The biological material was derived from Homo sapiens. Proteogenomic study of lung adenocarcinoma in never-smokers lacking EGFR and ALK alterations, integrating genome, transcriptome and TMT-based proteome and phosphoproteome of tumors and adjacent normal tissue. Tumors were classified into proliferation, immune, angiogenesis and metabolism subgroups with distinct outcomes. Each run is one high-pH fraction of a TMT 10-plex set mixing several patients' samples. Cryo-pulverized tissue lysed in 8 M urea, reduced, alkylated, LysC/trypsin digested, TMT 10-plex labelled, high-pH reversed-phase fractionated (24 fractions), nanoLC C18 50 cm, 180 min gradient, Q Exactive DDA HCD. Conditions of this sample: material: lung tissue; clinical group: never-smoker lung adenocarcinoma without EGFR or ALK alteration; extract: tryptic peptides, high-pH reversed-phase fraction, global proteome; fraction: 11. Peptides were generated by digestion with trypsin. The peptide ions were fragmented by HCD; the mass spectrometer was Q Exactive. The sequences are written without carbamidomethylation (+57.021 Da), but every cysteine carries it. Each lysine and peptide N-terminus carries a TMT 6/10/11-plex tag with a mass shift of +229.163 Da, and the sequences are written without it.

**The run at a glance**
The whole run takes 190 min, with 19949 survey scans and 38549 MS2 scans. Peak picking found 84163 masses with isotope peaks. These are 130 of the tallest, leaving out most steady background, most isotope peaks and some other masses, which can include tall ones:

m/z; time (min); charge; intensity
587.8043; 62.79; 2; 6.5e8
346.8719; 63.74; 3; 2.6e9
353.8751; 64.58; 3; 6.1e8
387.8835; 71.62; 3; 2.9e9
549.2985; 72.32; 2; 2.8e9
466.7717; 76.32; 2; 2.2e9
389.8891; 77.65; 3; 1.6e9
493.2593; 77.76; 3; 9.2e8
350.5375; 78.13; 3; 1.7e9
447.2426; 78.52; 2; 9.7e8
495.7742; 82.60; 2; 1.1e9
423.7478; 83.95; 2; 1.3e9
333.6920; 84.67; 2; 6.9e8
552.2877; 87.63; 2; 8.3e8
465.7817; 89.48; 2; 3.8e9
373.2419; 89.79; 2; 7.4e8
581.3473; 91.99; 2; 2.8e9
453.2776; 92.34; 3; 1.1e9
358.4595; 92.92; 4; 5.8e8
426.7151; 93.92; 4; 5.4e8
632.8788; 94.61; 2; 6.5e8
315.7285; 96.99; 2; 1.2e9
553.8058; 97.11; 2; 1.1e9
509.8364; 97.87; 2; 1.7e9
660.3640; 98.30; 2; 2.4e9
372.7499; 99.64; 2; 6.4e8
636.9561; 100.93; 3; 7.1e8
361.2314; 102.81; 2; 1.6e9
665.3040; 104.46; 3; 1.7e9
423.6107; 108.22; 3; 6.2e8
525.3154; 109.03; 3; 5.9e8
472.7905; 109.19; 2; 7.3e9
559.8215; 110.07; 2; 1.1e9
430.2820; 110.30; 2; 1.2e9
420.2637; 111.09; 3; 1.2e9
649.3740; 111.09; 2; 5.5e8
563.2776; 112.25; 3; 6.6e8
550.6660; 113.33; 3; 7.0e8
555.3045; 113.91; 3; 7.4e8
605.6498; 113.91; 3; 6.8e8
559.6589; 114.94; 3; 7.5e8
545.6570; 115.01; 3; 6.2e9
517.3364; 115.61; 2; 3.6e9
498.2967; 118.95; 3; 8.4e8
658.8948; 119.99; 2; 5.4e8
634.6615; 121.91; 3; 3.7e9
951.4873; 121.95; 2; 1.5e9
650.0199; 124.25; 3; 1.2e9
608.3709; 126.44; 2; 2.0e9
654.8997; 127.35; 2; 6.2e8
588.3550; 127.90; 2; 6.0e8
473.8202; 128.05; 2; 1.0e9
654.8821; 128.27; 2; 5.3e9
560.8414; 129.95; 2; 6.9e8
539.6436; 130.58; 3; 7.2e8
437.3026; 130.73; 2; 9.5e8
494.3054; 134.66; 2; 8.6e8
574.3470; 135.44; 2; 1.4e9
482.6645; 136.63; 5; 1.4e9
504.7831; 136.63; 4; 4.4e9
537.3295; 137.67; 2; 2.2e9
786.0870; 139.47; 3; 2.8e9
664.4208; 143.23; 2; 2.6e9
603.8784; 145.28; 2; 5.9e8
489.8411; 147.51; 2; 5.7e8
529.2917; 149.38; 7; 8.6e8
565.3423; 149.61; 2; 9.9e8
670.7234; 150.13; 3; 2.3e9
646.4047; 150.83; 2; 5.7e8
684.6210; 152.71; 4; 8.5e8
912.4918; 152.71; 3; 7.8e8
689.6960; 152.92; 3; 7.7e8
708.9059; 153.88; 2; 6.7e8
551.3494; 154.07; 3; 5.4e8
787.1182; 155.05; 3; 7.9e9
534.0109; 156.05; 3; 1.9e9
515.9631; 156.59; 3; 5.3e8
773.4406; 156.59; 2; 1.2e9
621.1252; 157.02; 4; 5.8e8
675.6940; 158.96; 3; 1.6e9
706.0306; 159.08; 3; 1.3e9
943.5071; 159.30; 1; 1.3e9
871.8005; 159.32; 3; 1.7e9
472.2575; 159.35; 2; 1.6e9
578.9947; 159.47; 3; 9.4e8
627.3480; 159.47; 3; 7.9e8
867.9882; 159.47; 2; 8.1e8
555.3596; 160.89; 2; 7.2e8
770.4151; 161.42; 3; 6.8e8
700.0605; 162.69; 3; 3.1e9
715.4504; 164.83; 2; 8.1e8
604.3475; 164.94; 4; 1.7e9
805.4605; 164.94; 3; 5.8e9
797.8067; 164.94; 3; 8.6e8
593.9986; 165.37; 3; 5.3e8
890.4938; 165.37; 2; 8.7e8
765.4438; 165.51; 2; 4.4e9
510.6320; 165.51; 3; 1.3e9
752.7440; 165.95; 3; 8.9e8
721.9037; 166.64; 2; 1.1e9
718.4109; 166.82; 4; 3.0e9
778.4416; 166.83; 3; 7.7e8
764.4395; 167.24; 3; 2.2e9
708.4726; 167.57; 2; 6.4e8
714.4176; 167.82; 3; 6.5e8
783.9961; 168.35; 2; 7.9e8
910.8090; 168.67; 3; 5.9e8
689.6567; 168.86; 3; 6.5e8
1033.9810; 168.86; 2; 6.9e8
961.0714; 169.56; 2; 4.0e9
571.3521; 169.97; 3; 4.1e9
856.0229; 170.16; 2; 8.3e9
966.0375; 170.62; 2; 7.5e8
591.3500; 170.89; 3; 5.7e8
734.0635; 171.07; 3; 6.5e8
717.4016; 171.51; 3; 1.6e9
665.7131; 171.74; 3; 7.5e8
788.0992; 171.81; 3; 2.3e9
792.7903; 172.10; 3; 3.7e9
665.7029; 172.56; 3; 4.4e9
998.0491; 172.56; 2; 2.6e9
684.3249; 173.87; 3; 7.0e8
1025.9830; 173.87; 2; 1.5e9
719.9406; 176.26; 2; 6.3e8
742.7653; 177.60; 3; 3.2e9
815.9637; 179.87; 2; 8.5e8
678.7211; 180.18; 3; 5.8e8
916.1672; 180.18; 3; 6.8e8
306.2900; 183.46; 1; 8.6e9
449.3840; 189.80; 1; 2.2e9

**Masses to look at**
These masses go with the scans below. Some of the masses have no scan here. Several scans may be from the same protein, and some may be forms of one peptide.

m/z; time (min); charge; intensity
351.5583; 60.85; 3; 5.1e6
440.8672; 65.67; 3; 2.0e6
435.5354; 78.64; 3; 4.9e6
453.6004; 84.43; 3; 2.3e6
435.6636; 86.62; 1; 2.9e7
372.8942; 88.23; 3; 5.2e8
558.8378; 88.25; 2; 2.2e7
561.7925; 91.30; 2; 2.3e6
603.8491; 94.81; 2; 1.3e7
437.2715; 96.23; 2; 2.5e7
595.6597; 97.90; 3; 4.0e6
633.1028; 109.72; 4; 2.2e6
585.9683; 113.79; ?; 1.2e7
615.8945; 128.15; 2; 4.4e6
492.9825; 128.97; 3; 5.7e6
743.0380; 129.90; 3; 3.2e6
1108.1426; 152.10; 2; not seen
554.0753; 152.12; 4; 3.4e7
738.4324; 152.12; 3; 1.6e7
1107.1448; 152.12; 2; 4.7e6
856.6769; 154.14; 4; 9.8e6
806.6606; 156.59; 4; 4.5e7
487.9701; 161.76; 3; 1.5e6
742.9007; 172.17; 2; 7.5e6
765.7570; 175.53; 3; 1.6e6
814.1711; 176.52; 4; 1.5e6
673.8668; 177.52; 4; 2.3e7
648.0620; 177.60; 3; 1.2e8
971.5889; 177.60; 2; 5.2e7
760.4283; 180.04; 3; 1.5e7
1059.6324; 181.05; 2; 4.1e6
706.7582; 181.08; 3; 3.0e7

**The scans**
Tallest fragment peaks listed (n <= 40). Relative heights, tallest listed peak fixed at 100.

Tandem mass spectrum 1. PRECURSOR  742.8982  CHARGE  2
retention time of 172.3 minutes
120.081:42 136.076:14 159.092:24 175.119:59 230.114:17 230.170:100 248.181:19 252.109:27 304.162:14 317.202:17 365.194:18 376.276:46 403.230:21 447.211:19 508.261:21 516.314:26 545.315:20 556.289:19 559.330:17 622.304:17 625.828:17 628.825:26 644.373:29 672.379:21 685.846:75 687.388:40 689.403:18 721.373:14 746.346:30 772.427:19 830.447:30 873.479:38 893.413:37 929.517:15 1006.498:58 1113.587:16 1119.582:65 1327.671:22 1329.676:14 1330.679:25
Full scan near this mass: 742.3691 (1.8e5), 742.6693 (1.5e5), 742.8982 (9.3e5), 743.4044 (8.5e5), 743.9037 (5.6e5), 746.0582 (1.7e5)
Peak annotations:
immonium F	120.081
y1	175.119
cleaved tag	230.170
b1	317.202
y4	556.289
b3	559.330
b4	687.388
b6	929.517
Putative peptide: SLEQIESFFR
Estimated confidence: secure, 99%
From: Solute carrier family 2, facilitated glucose transporter member 6 (SLC2A6, Q9UGQ3)

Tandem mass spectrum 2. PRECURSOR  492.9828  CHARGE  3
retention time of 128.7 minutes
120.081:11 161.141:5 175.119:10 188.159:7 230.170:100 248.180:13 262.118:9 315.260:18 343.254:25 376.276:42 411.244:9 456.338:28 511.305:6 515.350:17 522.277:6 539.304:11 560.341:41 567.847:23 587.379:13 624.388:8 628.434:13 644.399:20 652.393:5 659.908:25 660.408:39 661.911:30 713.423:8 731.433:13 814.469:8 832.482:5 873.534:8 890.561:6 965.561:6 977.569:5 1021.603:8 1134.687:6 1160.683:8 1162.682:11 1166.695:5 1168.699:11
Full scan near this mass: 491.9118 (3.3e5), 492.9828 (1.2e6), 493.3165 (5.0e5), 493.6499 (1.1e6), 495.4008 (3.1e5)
Peak annotations:
cleaved tag	230.170
a1	315.260
b1	343.254
y1	376.276
b2	456.338
y7++	511.305
y2-NH3	515.350
y8++	567.847
b3	587.379
y3-NH3	628.434
b4	644.399
b5-H2O	713.423
b5	731.433
b6-H2O	814.469
b6	832.482
y6-NH3	873.534
y6	890.561
y7	1021.603
y8	1134.687
Putative peptide: ILMGSTLRK
Estimated confidence: secure, 99%
From: cAMP-dependent protein kinase type I-alpha regulatory subunit (PRKAR1A, P10644) (or a close relative)

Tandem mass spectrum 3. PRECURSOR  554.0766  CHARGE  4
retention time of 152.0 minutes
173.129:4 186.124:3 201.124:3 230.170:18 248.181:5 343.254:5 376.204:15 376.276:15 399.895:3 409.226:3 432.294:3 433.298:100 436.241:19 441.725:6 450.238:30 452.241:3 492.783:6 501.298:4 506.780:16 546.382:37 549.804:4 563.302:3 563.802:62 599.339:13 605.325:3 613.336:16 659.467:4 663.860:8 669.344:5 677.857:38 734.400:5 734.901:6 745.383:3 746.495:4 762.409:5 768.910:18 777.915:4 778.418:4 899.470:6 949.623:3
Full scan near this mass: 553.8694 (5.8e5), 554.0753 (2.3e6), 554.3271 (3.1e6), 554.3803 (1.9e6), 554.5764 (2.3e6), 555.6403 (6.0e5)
Peak annotations:
LS-CO internal	173.129
LS internal	201.124
cleaved tag	230.170
b7+++	376.204
y1	376.276
b8+++	409.226
y2	433.298
b5-NH3++	441.725
b5++	450.238
b9+++	452.241
b2	501.298
b6++	506.780
y3	546.382
b7++	563.802
b8++	613.336
y4	659.467
b9-NH3++	669.344
b9++	677.857
b10++	734.400
b10++ M+1	734.901
b4-NH3	745.383
y5	746.495
b4	762.409
b11-H2O++	768.910
b11++	777.915
b11++ M+1	778.418
b5	899.470
Putative peptide: RDFNHINVELSLLGK
Estimated confidence: secure, 99%
From: Large ribosomal subunit protein uL6 (RPL9, P32969)

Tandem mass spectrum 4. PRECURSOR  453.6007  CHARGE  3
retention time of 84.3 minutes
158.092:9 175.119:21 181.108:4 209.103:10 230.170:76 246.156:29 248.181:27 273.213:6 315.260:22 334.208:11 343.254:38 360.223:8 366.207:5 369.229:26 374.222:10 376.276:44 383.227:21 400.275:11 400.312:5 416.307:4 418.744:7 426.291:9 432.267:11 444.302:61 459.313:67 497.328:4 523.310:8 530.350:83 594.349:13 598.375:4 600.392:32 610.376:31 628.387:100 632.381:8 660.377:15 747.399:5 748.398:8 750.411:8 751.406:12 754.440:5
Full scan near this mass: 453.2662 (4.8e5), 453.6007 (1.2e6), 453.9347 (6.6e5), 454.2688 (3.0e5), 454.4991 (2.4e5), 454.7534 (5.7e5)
Peak annotations:
HA-CO internal	181.108
HA internal	209.103
cleaved tag	230.170
a1	315.260
y4-CH4SO++	334.208
b1	343.254
y4++	366.207
b5-H2O++	374.222
y1	376.276
b5++	383.227
a2	416.307
b6++	418.744
b2-H2O	426.291
parent-CH4SO+++	432.267
b2	444.302
y2-CH4SO	459.313
y2	523.310
y3-CH4SO	530.350
y3	594.349
a4	600.392
b4-H2O	610.376
b4	628.387
y5-CH4SO	754.440
Putative peptide: ITPSHAM[+15.9949]K
Estimated confidence: secure, 99%
From: U2 small nuclear ribonucleoprotein B'' (SNRPB2, P08579)

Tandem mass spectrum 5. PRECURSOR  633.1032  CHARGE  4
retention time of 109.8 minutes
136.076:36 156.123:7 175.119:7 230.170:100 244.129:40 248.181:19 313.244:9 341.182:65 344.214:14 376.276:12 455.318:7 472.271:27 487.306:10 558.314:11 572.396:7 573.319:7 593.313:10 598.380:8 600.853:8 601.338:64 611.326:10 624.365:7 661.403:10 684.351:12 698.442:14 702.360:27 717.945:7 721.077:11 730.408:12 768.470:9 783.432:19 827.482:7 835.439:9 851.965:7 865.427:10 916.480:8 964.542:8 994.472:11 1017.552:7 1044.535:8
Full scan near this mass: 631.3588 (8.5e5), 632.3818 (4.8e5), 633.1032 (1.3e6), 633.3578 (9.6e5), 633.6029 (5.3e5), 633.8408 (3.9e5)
Peak annotations:
immonium Y	136.076
cleaved tag	230.170
y2	244.129
y3	341.182
b1	344.214
KP internal	455.318
b2	472.271
EK internal	487.306
TLK internal	572.396
a3	573.319
b11+++	611.326
KHE internal	624.365
y7++	661.403
b4-H2O	684.351
y4	698.442
b4	702.360
y8++	717.945
b12+++	730.408
y9++	768.470
b9++	783.432
y5	827.482
b10++	851.965
b5	865.427
b11++	916.480
y6	964.542
b6	994.472
Putative peptide: NQETYETLKHEKPPQ
Estimated confidence: secure, 98%
From: High affinity immunoglobulin epsilon receptor subunit gamma (FCER1G, P30273)

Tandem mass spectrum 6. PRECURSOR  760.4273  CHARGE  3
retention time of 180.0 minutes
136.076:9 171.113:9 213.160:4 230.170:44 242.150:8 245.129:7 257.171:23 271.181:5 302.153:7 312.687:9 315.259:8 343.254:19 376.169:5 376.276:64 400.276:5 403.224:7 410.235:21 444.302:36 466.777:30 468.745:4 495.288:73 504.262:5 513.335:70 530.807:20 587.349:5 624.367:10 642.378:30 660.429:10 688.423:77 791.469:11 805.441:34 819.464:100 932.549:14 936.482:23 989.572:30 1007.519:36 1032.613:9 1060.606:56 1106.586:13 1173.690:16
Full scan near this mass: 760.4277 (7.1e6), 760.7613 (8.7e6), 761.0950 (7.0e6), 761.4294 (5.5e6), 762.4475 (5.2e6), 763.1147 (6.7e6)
Peak annotations:
immonium Y	136.076
LG internal	171.113
LV internal	213.160
cleaved tag	230.170
LGA internal	242.150
PF internal	245.129
y2++	257.171
MLG internal	302.153
y3-H2O++	312.687
a1	315.259
b1	343.254
PFM internal	376.169
y1	376.276
y4++	403.224
b2	444.302
y5++	468.745
y6++	504.262
y2	513.335
y3-H2O	624.367
y3	642.378
a4	660.429
b4	688.423
a5	791.469
y4	805.441
b5	819.464
b6	932.549
y5	936.482
b7	989.572
y6	1007.519
a8	1032.613
b8	1060.606
y7	1106.586
b9	1173.690
Putative peptide: LTPFMLGALVAMYEHK
Estimated confidence: secure, 99%
From: Glucose-6-phosphate isomerase (GPI, P06744)

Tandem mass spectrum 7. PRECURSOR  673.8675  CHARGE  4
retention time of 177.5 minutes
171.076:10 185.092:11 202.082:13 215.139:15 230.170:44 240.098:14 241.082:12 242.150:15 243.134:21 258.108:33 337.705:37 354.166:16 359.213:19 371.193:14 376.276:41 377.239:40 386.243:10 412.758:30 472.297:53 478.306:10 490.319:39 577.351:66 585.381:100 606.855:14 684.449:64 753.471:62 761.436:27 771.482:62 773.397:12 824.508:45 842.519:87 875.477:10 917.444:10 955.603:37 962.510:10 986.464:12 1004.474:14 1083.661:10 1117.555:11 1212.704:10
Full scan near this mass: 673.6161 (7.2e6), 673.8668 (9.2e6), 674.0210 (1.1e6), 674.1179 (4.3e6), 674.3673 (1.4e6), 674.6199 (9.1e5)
Peak annotations:
SP internal	185.092
SN internal	202.082
EL-CO internal	215.139
cleaved tag	230.170
QE-H2O internal	240.098
LQ internal	242.150
EL internal	243.134
QE internal	258.108
y4++	337.705
b1	359.213
LQE internal	371.193
y1	376.276
b2	472.297
y2	490.319
y3	577.351
b3	585.381
b4	684.449
b5-H2O	753.471
y5	761.436
b5	771.482
b6-H2O	824.508
b6	842.519
y6	875.477
b7	955.603
y7	962.510
b8	1083.661
b9	1212.704
Putative peptide: ELLVSALQELESSTSNSPSNK as its M+1 isotope
Estimated confidence: secure, 99%
From: Conserved oligomeric Golgi complex subunit 1 (COG1, Q8WTW3)

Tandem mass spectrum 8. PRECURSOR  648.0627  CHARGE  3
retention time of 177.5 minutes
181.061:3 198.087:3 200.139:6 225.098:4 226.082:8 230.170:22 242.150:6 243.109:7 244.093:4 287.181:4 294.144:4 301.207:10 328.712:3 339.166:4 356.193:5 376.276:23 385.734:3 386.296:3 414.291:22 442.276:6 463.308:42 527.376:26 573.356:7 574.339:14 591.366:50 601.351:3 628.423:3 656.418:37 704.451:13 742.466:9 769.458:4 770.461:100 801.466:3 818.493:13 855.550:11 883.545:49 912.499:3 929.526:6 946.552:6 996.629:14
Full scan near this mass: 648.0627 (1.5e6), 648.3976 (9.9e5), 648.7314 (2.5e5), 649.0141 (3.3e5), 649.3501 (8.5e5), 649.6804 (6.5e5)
Peak annotations:
EN-H2O internal	226.082
cleaved tag	230.170
LQ internal	242.150
QN internal	243.109
EN internal	244.093
y3-H2O++	287.181
b1	301.207
LQN internal	356.193
y1	376.276
a2	386.296
b2	414.291
y2	463.308
b3	527.376
y3-H2O	573.356
y3-NH3	574.339
y3	591.366
a4	628.423
b4	656.418
y4	704.451
a5	742.466
b5	770.461
y5-NH3	801.466
y5	818.493
a6	855.550
b6	883.545
y6-NH3	929.526
y6	946.552
b7	996.629
Putative peptide: ALLENLLQNIQSK
Estimated confidence: secure, 99%
From: Inositol polyphosphate 4-phosphatase type II (INPP4B, O15327)

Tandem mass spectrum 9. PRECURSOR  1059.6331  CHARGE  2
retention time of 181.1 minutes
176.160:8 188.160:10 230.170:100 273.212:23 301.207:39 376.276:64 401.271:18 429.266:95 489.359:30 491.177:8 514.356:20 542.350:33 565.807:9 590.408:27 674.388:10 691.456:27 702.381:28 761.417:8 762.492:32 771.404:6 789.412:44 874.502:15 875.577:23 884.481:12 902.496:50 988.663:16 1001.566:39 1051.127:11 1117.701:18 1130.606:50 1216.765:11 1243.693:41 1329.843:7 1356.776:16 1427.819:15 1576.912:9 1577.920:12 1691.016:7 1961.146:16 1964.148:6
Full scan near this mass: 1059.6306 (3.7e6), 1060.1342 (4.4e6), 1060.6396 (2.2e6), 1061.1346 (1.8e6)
Peak annotations:
cleaved tag	230.170
a1	273.212
b1	301.207
y1	376.276
a2	401.271
b2	429.266
y2	489.359
a3	514.356
b3	542.350
y3	590.408
a4	674.388
y4	691.456
b4	702.381
a5	761.417
y5	762.492
b5-H2O	771.404
b5	789.412
a6	874.502
y6	875.577
b6-H2O	884.481
b6	902.496
y7	988.663
b7	1001.566
parent-NH3++	1051.127
y8	1117.701
b8	1130.606
y9	1216.765
b9	1243.693
b10	1356.776
b11	1427.819
y12	1576.912
y12 M+1	1577.920
Putative peptide: AQICSLVELLATTLK
Estimated confidence: secure, 99%
From: Conserved oligomeric Golgi complex subunit 1 (COG1, Q8WTW3)

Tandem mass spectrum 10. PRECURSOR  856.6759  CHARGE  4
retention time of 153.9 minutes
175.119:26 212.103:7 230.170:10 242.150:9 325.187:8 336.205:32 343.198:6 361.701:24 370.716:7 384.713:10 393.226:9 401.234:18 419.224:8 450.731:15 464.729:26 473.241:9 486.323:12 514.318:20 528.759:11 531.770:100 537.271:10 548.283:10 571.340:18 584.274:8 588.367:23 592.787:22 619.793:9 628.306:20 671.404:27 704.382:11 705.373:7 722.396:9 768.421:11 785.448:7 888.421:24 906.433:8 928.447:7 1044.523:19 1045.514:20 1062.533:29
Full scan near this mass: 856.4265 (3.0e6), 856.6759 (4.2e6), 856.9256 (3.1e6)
Peak annotations:
y1	175.119
cleaved tag	230.170
LQ internal	242.150
LQT-H2O internal	325.187
LQT internal	343.198
y5++	361.701
b2	401.234
a3	486.323
b3	514.318
y9++	531.770
DYRI internal	548.283
b4	571.340
y5-H2O	704.382
y5-NH3	705.373
y5	722.396
b6-CH4SO	768.421
b7-CH4SO	928.447
y9-H2O	1044.523
y9-NH3	1045.514
y9	1062.533
Putative peptide: GNLGM[+15.9949]NCQQALQTLIQETDPGADYRIDR as its M+1 isotope
Estimated confidence: uncertain, 55%
Could also be: another sequence or form, uncertain, 45%
From: Golgi apparatus protein 1 (GLG1, Q92896), if the peptide is right

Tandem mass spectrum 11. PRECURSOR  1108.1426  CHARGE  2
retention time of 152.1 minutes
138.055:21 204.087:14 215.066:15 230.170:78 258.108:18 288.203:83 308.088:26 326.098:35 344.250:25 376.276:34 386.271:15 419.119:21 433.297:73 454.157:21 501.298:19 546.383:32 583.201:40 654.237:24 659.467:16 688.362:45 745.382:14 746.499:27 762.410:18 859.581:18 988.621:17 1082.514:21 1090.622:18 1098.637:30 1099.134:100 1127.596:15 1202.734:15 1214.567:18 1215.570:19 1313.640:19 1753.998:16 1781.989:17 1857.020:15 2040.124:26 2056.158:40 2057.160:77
Peak annotations:
cleaved tag	230.170
y1	376.276
b1	386.271
y2	433.297
b2	501.298
y3	546.383
y4	659.467
b4-NH3	745.382
y5	746.499
b4	762.410
y6	859.581
y7	988.621
parent-H2O++	1098.637
parent-NH3++	1099.134
y9	1202.734
b13	1781.989
Putative peptide: RDFNHIN[+0.9840]VELSLLGK as its M+1 isotope
Estimated confidence: favoured, 75%
Could also be: RDFNHINVELSLLGK as its M+2 isotope, outside chance, 15%
From: Large ribosomal subunit protein uL6 (RPL9, P32969)

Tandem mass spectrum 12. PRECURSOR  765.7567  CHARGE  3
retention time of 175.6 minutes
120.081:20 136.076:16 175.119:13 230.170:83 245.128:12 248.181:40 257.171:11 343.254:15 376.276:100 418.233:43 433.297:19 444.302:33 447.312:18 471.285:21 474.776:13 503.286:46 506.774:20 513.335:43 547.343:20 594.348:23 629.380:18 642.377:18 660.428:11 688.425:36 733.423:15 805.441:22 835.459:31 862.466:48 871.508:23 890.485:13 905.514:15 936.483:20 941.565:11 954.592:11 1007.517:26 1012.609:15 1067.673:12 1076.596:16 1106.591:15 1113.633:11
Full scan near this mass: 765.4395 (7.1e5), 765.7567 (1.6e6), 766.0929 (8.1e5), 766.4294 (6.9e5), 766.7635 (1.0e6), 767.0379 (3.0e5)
Relative to scan 6, this peptide measures about 15.99 Da heavier. Shared peaks include scan 6's y1, y2, y2++, y3, y4, y5, y6 and y7. Moved by the same mass: that scan's b5 to 835.459, b8 to 1076.596.
Peak annotations:
immonium F	120.081
immonium Y	136.076
cleaved tag	230.170
PF internal	245.128
y2++	257.171
b1	343.254
y1	376.276
b2	444.302
y2	513.335
y3	642.377
a4	660.428
b4	688.425
y4	805.441
b5	835.459
y5	936.483
b7-CH4SO	941.565
y6	1007.517
b8-CH4SO	1012.609
b8	1076.596
y7	1106.591
Putative peptide: LTPFM[+15.9949]LGALVAMYEHK
Estimated confidence: secure, 99%
From: Glucose-6-phosphate isomerase (GPI, P06744)

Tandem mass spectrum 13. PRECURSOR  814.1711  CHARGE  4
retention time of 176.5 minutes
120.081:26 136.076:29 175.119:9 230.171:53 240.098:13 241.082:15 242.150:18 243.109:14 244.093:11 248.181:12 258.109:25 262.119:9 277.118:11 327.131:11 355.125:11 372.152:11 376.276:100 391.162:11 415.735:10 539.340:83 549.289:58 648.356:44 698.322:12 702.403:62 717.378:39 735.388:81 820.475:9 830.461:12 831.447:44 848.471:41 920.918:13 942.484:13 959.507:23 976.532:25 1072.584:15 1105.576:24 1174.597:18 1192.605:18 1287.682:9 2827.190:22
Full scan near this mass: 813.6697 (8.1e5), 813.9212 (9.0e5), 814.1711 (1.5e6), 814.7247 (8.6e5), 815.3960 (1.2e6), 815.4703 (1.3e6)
Peak annotations:
immonium F	120.081
immonium Y	136.076
cleaved tag	230.171
QE-H2O internal	240.098
LQ internal	242.150
NQ internal	243.109
EN internal	244.093
QE internal	258.109
NF internal	262.119
FE internal	277.118
NQE internal	372.152
y1	376.276
ENF internal	391.162
y2	539.340
b3	549.289
b4	648.356
y3	702.403
b5-H2O	717.378
b5	735.388
a6	820.475
b6-H2O	830.461
y4	831.447
b6	848.471
y5-NH3	942.484
y5	959.507
b7	976.532
y6	1072.584
b8	1105.576
b9-H2O	1174.597
b9	1192.605
b10-H2O	1287.682
Putative peptide: FGDVSLQESINQENFELLQEYYK as its M+2 isotope
Estimated confidence: probable, 95%
From: Inositol polyphosphate 4-phosphatase type II (INPP4B, O15327)

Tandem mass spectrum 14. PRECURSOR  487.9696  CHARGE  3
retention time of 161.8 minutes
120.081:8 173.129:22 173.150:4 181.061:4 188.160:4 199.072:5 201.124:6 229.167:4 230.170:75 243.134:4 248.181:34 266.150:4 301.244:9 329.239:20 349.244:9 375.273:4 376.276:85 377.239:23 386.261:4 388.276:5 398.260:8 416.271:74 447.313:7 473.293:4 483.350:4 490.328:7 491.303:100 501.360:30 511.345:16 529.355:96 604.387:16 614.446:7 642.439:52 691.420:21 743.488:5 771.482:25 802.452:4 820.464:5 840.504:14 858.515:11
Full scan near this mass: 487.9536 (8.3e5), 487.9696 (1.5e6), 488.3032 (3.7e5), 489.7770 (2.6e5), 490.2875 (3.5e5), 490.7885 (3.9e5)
Peak annotations:
SI-CO internal	173.129
SI internal	201.124
cleaved tag	230.170
LE internal	243.134
a1	301.244
b1	329.239
y1	376.276
a2	388.276
b2-H2O	398.260
b2	416.271
y2-H2O	473.293
y2	491.303
a3	501.360
b3-H2O	511.345
b3	529.355
y3	604.387
a4	614.446
b4	642.439
y4	691.420
a5	743.488
b5	771.482
y5-H2O	802.452
y5	820.464
b6-H2O	840.504
b6	858.515
Putative peptide: VSILESLDK
Estimated confidence: secure, 99%
From: cAMP-dependent protein kinase type I-alpha regulatory subunit (PRKAR1A, P10644)

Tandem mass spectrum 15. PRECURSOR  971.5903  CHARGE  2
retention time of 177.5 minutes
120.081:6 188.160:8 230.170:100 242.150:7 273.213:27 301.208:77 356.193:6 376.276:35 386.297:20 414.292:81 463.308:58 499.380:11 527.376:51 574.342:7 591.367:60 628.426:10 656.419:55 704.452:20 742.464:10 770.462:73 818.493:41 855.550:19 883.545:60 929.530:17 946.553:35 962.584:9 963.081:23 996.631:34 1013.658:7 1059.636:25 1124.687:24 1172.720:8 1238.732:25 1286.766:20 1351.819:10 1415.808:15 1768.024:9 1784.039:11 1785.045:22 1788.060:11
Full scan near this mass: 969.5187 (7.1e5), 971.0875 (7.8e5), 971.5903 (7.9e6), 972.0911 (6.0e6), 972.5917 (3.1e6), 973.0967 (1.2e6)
Same neutral mass as scan 8, at another charge and at about the same time. The peaks in common include scan 8's b6, b7, y1, y2, y3, y4, y5 and y6.
Peak annotations:
cleaved tag	230.170
LQ internal	242.150
a1	273.213
b1	301.208
LQN internal	356.193
y1	376.276
a2	386.297
b2	414.292
y2	463.308
a3	499.380
b3	527.376
y3-NH3	574.342
y3	591.367
a4	628.426
b4	656.419
y4	704.452
a5	742.464
b5	770.462
y5	818.493
a6	855.550
b6	883.545
y6-NH3	929.530
y6	946.553
parent-H2O++	962.584
parent-NH3++	963.081
b7	996.631
y7	1059.636
b8	1124.687
y8	1172.720
b9	1238.732
y9	1286.766
b10	1351.819
y10	1415.808
Putative peptide: ALLENLLQNIQSK
Estimated confidence: secure, 99%
From: Inositol polyphosphate 4-phosphatase type II (INPP4B, O15327)

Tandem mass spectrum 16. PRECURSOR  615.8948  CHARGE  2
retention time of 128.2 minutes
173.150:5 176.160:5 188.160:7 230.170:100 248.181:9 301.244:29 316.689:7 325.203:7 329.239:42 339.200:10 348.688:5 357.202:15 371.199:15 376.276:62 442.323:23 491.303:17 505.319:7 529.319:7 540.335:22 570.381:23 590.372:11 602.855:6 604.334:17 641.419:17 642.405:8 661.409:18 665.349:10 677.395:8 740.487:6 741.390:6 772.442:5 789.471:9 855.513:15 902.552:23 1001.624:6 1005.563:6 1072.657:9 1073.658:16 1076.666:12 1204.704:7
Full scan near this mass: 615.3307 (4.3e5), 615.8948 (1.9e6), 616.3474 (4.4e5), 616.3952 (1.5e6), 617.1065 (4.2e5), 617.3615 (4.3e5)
Peak annotations:
cleaved tag	230.170
a1	301.244
b1	329.239
y1	376.276
b2	442.323
y2	491.303
b3	570.381
y3	590.372
b4	641.419
y4	661.409
b5	740.487
y5-NH3	772.442
y5	789.471
b6	855.513
y6	902.552
Putative peptide: VLQAVDK
Estimated confidence: secure, 99%
From: GPN-loop GTPase 2 (GPN2, Q9H9Y4)

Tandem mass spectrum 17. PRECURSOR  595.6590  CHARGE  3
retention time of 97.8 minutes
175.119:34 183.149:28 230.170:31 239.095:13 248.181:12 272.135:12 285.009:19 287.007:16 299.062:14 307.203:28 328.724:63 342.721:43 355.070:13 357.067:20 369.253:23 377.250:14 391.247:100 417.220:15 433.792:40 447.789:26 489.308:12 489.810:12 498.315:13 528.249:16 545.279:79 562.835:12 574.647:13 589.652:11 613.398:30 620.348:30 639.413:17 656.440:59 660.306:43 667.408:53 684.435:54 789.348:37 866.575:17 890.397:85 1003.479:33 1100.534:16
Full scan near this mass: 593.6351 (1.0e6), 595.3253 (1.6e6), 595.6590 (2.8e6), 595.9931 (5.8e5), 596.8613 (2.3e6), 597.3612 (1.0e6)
Peak annotations:
y1	175.119
cleaved tag	230.170
y2-NH3	272.135
b4++	307.203
b5++	342.721
b6++	391.247
y3	417.220
b7++	447.789
b8-H2O++	489.308
b8-H2O++ M+1	489.810
b8++	498.315
y4-NH3	528.249
y4	545.279
b9++	562.835
parent-NH3+++	589.652
b4	613.398
b10++	620.348
a5	656.440
y5	660.306
b5-NH3	667.408
b5	684.435
y6	789.348
y7	890.397
y8	1003.479
y9	1100.534
Putative peptide: RGLGAPLTEDQQNR as its M+1 isotope
Estimated confidence: secure, 99%
From: TRIO and F-actin-binding protein (TRIOBP, Q9H2D6)

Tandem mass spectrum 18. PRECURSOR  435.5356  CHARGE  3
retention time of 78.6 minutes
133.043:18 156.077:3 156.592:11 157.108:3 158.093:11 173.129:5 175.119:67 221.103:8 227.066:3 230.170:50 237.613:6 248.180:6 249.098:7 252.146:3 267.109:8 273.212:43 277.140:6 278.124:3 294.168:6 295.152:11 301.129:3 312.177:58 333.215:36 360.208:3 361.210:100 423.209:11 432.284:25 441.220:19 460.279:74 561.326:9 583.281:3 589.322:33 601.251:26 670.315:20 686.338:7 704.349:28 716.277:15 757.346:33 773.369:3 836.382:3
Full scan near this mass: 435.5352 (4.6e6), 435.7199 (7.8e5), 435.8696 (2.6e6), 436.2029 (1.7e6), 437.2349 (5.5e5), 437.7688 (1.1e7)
Peak annotations:
immonium C(cam)	133.043
y2++	156.592
y1-H2O	157.108
y1-NH3	158.093
y1	175.119
cleaved tag	230.170
EH-H2O internal	249.098
EH internal	267.109
y2-H2O	294.168
y2-NH3	295.152
y4++	301.129
y2	312.177
a1	333.215
b1	361.210
y3-H2O	423.209
a2	432.284
y3	441.220
b2	460.279
a3	561.326
b3	589.322
y4	601.251
b4-H2O	686.338
b4	704.349
y5	716.277
Putative peptide: MVEDCEHR
Estimated confidence: secure, 99%
From: Golgi apparatus protein 1 (GLG1, Q92896)

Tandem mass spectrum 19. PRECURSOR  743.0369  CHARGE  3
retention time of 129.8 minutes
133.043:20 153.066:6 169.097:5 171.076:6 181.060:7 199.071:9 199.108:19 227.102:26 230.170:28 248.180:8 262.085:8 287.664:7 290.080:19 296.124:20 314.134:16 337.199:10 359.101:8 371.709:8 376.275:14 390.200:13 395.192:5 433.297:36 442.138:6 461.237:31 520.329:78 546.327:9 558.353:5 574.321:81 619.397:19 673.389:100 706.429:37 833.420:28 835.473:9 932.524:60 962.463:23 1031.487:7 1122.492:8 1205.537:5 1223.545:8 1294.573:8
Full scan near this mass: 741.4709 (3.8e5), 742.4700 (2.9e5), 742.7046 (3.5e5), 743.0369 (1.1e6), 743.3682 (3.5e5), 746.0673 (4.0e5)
Peak annotations:
immonium C(cam)	133.043
AP internal	169.097
PE-CO internal	199.108
PE internal	227.102
cleaved tag	230.170
CT internal	262.085
CE internal	290.080
PES-H2O internal	296.124
PES internal	314.134
y1	376.275
b1	390.200
y2	433.297
b2	461.237
y3	520.329
a3	546.327
b3	574.321
y4	619.397
b4	673.389
y5	706.429
b5	833.420
y6	835.473
y7	932.524
b6	962.463
b7	1122.492
b8-H2O	1205.537
b8	1223.545
b9	1294.573
Putative peptide: CALVCECTAPESVSGK as its M+1 isotope
Estimated confidence: secure, 99%
From: Inositol polyphosphate 4-phosphatase type II (INPP4B, O15327)

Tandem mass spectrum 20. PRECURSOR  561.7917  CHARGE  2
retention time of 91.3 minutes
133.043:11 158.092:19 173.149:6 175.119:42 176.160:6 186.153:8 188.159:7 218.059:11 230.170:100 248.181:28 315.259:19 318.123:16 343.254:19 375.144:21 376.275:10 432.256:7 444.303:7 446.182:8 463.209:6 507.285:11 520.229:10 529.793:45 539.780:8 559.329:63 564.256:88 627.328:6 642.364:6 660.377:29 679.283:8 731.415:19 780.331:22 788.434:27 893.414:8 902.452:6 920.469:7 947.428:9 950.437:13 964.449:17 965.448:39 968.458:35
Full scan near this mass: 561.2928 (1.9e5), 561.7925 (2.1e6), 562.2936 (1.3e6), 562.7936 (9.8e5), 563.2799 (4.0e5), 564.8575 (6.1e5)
Peak annotations:
immonium C(cam)	133.043
y1-NH3	158.092
y1	175.119
GC internal	218.059
cleaved tag	230.170
a1	315.259
y2-NH3	318.123
b1	343.254
y3-NH3	375.144
b2	444.303
y4-NH3	446.182
y4	463.209
b3	559.329
y5	564.256
b4-H2O	642.364
b4	660.377
y6	679.283
b5	731.415
y7	780.331
b6	788.434
Putative peptide: LTDTAGCR
Estimated confidence: secure, 99%
From: DENN domain-containing protein 3 (DENND3, A2RUS2)

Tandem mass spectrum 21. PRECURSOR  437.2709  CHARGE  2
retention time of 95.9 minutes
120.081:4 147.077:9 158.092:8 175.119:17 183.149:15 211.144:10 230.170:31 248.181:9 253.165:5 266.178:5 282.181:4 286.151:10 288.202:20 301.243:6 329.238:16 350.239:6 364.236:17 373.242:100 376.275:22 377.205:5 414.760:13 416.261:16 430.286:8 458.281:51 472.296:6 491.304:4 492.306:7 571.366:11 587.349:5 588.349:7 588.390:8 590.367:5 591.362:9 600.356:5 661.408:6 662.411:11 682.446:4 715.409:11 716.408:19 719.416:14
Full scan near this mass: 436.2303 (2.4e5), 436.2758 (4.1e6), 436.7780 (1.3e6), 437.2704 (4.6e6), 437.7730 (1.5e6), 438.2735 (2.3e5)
Peak annotations: nothing assigned
Putative peptide: unassigned

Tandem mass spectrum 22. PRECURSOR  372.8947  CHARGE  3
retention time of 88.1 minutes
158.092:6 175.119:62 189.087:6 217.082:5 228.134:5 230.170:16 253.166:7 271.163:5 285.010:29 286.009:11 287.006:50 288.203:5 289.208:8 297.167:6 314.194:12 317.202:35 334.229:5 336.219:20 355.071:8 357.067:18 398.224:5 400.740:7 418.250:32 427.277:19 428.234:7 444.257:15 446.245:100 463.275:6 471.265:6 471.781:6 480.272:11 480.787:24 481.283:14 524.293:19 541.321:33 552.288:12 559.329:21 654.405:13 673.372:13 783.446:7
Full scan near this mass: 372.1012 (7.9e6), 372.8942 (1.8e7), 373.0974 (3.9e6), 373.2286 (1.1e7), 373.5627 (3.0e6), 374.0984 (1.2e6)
Peak annotations:
y1-NH3	158.092
y1	175.119
LN internal	228.134
cleaved tag	230.170
y4-NH3++	271.163
a1	289.208
y2-NH3	314.194
b1	317.202
y5++	336.219
y6++	400.740
a2	418.250
y3-NH3	427.277
b2-H2O	428.234
b2	446.245
b6++	471.781
b3-H2O	541.321
b3	559.329
y5-NH3	654.405
b4	673.372
y6-NH3	783.446
Putative peptide: SELNLRR
Estimated confidence: secure, 99%
From: Glucose-6-phosphate isomerase (GPI, P06744)

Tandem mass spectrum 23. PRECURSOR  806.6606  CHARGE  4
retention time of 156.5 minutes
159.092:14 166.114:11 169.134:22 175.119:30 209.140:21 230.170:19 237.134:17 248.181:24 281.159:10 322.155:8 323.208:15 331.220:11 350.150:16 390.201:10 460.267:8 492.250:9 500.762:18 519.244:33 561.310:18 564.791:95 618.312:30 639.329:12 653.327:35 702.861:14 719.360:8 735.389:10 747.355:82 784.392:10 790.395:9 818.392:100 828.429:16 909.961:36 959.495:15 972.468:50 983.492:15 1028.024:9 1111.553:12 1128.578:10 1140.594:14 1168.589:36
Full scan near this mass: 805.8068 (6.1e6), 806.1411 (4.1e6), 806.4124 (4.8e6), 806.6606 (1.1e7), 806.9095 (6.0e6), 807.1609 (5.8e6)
Peak annotations:
immonium W	159.092
y2++	166.114
y1	175.119
VH-CO internal	209.140
cleaved tag	230.170
VH internal	237.134
y4++	281.159
YW-CO internal	322.155
y2	331.220
YW internal	350.150
b1	390.201
y3	460.267
y8-NH3++	492.250
y8++	500.762
b2	519.244
y4	561.310
y10++	564.791
b3	618.312
b10++	653.327
b11++	702.861
a4	719.360
y13++	735.389
b4	747.355
b12++	784.392
a5	790.395
b5	818.392
y14++	828.429
y15++	909.961
y16++	959.495
b7	972.468
y8-NH3	983.492
y17++	1028.024
y10-NH3	1111.553
y10	1128.578
a9	1140.594
b9	1168.589
Putative peptide: CEVEAPGPVHVYWLLDGAPVQDTERR as its M+1 isotope
Estimated confidence: secure, 99%
From: Inactive tyrosine-protein kinase 7 (PTK7, Q13308)

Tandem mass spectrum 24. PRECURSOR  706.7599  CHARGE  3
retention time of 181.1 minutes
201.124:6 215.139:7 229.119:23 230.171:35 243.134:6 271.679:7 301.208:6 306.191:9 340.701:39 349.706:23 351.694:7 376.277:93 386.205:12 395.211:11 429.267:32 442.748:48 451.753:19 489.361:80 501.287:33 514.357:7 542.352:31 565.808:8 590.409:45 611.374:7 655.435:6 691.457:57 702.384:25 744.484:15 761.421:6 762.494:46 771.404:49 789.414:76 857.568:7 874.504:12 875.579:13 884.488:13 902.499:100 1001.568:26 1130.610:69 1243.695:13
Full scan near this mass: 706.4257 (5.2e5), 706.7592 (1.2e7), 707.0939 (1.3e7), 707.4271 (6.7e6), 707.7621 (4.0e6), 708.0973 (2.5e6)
Same neutral mass as scan 9, in a different charge state and at about the same time. Shared peaks include scan 9's b8, b9, y1, y2, y3, y4, y5 and y6.
Peak annotations:
SL internal	201.124
TL internal	215.139
VE internal	229.119
cleaved tag	230.171
EL internal	243.134
b1	301.208
y1	376.277
b2	429.267
y2	489.361
a3	514.357
b3	542.352
y3	590.409
y4	691.457
b4	702.384
y5-H2O	744.484
a5	761.421
y5	762.494
b5-H2O	771.404
b5	789.414
y6-H2O	857.568
a6	874.504
y6	875.579
b6-H2O	884.488
b6	902.499
b7	1001.568
b8	1130.610
b9	1243.695
Putative peptide: AQICSLVELLATTLK
Estimated confidence: secure, 99%
From: Conserved oligomeric Golgi complex subunit 1 (COG1, Q8WTW3)

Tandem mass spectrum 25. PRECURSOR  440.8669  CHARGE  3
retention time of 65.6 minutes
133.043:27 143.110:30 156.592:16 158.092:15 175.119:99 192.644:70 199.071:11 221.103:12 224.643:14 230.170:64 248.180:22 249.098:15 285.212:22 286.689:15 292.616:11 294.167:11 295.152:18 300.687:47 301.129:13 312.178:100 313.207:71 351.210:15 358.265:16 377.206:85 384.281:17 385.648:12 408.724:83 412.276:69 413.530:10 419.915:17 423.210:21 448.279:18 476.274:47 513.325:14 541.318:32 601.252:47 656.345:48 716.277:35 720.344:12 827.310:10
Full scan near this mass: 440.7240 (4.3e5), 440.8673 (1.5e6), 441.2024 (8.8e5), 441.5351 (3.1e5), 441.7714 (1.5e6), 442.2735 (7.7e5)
Relative to scan 18, this peptide measures about 15.99 Da heavier. Recurring here: scan 18's y1, y2, y2++, y4, y4++ and y5. Moved by the same mass: scan 18's b1 to 377.206, b2 to 476.274, b4 to 720.344.
Peak annotations:
immonium C(cam)	133.043
y2++	156.592
y1-NH3	158.092
y1	175.119
cleaved tag	230.170
y4-NH3++	292.616
y2-H2O	294.167
y2-NH3	295.152
y4++	301.129
y2	312.178
b1	377.206
b2-CH4SO	412.276
y3-H2O	423.210
a2	448.279
b2	476.274
b3-CH4SO	541.318
y4	601.252
b4-CH4SO	656.345
y5	716.277
b4	720.344
y6-H2O	827.310
Putative peptide: M[+15.9949]VEDCEHR
Estimated confidence: secure, 99%
From: Golgi apparatus protein 1 (GLG1, Q92896)

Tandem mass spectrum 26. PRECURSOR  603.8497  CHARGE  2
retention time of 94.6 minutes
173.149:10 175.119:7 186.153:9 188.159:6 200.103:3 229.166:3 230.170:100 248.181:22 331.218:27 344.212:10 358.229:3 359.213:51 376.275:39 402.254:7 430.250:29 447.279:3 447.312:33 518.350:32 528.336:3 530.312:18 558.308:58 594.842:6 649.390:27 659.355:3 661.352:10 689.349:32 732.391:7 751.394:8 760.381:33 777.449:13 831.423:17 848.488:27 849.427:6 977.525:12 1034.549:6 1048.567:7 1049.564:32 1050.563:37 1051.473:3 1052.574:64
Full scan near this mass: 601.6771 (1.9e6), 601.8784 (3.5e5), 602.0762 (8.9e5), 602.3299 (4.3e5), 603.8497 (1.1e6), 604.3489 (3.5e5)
Peak annotations:
AQ internal	200.103
cleaved tag	230.170
a1	331.218
b1	359.213
y1	376.275
a2	402.254
b2	430.250
y2	447.312
y3	518.350
a3	530.312
b3	558.308
parent-H2O++	594.842
y4	649.390
a4	661.352
b4	689.349
a5	732.391
b5	760.381
y5	777.449
b6	831.423
y6	848.488
Putative peptide: EAQMAAK
Estimated confidence: secure, 99%
From: Stathmin (STMN1, P16949)

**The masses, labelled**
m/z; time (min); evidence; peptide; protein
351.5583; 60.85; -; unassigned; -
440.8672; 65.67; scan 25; M[+15.9949]VEDCEHR; GLG1
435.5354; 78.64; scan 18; MVEDCEHR; GLG1
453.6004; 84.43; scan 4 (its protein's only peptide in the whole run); ITPSHAM[+15.9949]K; SNRPB2 (rests on one peptide)
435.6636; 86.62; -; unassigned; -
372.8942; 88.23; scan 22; SELNLRR; GPI
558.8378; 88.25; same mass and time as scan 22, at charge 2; SELNLRR; GPI
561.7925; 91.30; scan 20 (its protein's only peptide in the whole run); LTDTAGCR; DENND3 (rests on one peptide)
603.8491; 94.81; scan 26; EAQMAAK; STMN1
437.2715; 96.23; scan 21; unassigned; -
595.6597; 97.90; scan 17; RGLGAPLTEDQQNR as its M+1 isotope; TRIOBP
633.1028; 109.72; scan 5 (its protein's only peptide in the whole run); NQETYETLKHEKPPQ; FCER1G (rests on one peptide)
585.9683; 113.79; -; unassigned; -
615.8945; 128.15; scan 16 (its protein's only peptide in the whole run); VLQAVDK; GPN2 (rests on one peptide)
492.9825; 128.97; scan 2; ILMGSTLRK; PRKAR1A (or a close relative)
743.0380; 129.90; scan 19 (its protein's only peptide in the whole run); CALVCECTAPESVSGK as its M+1 isotope; INPP4B (rests on one peptide)
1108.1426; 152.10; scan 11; RDFNHIN[+0.9840]VELSLLGK as its M+1 isotope (uncertain); RPL9
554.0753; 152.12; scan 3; RDFNHINVELSLLGK; RPL9
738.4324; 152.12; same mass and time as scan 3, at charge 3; RDFNHINVELSLLGK; RPL9
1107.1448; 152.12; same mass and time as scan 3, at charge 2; RDFNHINVELSLLGK; RPL9
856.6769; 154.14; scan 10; GNLGM[+15.9949]NCQQALQTLIQETDPGADYRIDR as its M+1 isotope (uncertain); GLG1, if the peptide is right
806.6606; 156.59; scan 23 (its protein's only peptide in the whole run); CEVEAPGPVHVYWLLDGAPVQDTERR as its M+1 isotope; PTK7 (rests on one peptide)
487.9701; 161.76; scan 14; VSILESLDK; PRKAR1A
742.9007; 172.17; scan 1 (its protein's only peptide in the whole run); SLEQIESFFR; SLC2A6 (rests on one peptide)
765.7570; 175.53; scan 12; LTPFM[+15.9949]LGALVAMYEHK; GPI
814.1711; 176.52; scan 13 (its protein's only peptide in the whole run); FGDVSLQESINQENFELLQEYYK as its M+2 isotope; INPP4B (rests on one peptide)
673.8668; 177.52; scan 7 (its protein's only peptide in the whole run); ELLVSALQELESSTSNSPSNK as its M+1 isotope; COG1 (rests on one peptide)
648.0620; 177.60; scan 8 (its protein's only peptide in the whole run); ALLENLLQNIQSK; INPP4B (rests on one peptide)
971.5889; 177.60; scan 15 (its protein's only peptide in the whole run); ALLENLLQNIQSK; INPP4B (rests on one peptide)
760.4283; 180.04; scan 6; LTPFMLGALVAMYEHK; GPI
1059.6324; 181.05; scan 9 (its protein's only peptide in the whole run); AQICSLVELLATTLK; COG1 (rests on one peptide)
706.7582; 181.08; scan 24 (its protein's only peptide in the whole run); AQICSLVELLATTLK; COG1 (rests on one peptide)

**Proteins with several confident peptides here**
- Scans 2 and 14: 2 peptides of cAMP-dependent protein kinase type I-alpha regulatory subunit (PRKAR1A, P10644). These scans cover residues 234-242 and 253-261 of its 381 residues. 1 of the peptides could also come from a close relative.
- Scans 6, 12 and 22: 2 peptides of Glucose-6-phosphate isomerase (GPI, P06744). These scans cover residues 22-28 and 482-497 of its 558 residues.
- Scans 7, 9 and 24: 2 peptides of Conserved oligomeric Golgi complex subunit 1 (COG1, Q8WTW3). These scans cover residues 253-267 and 443-463 of its 980 residues.
- Scans 8, 13, 15 and 19: 3 peptides of Inositol polyphosphate 4-phosphatase type II (INPP4B, O15327). These scans cover residues 206-221, 760-782 and 804-816 of its 924 residues.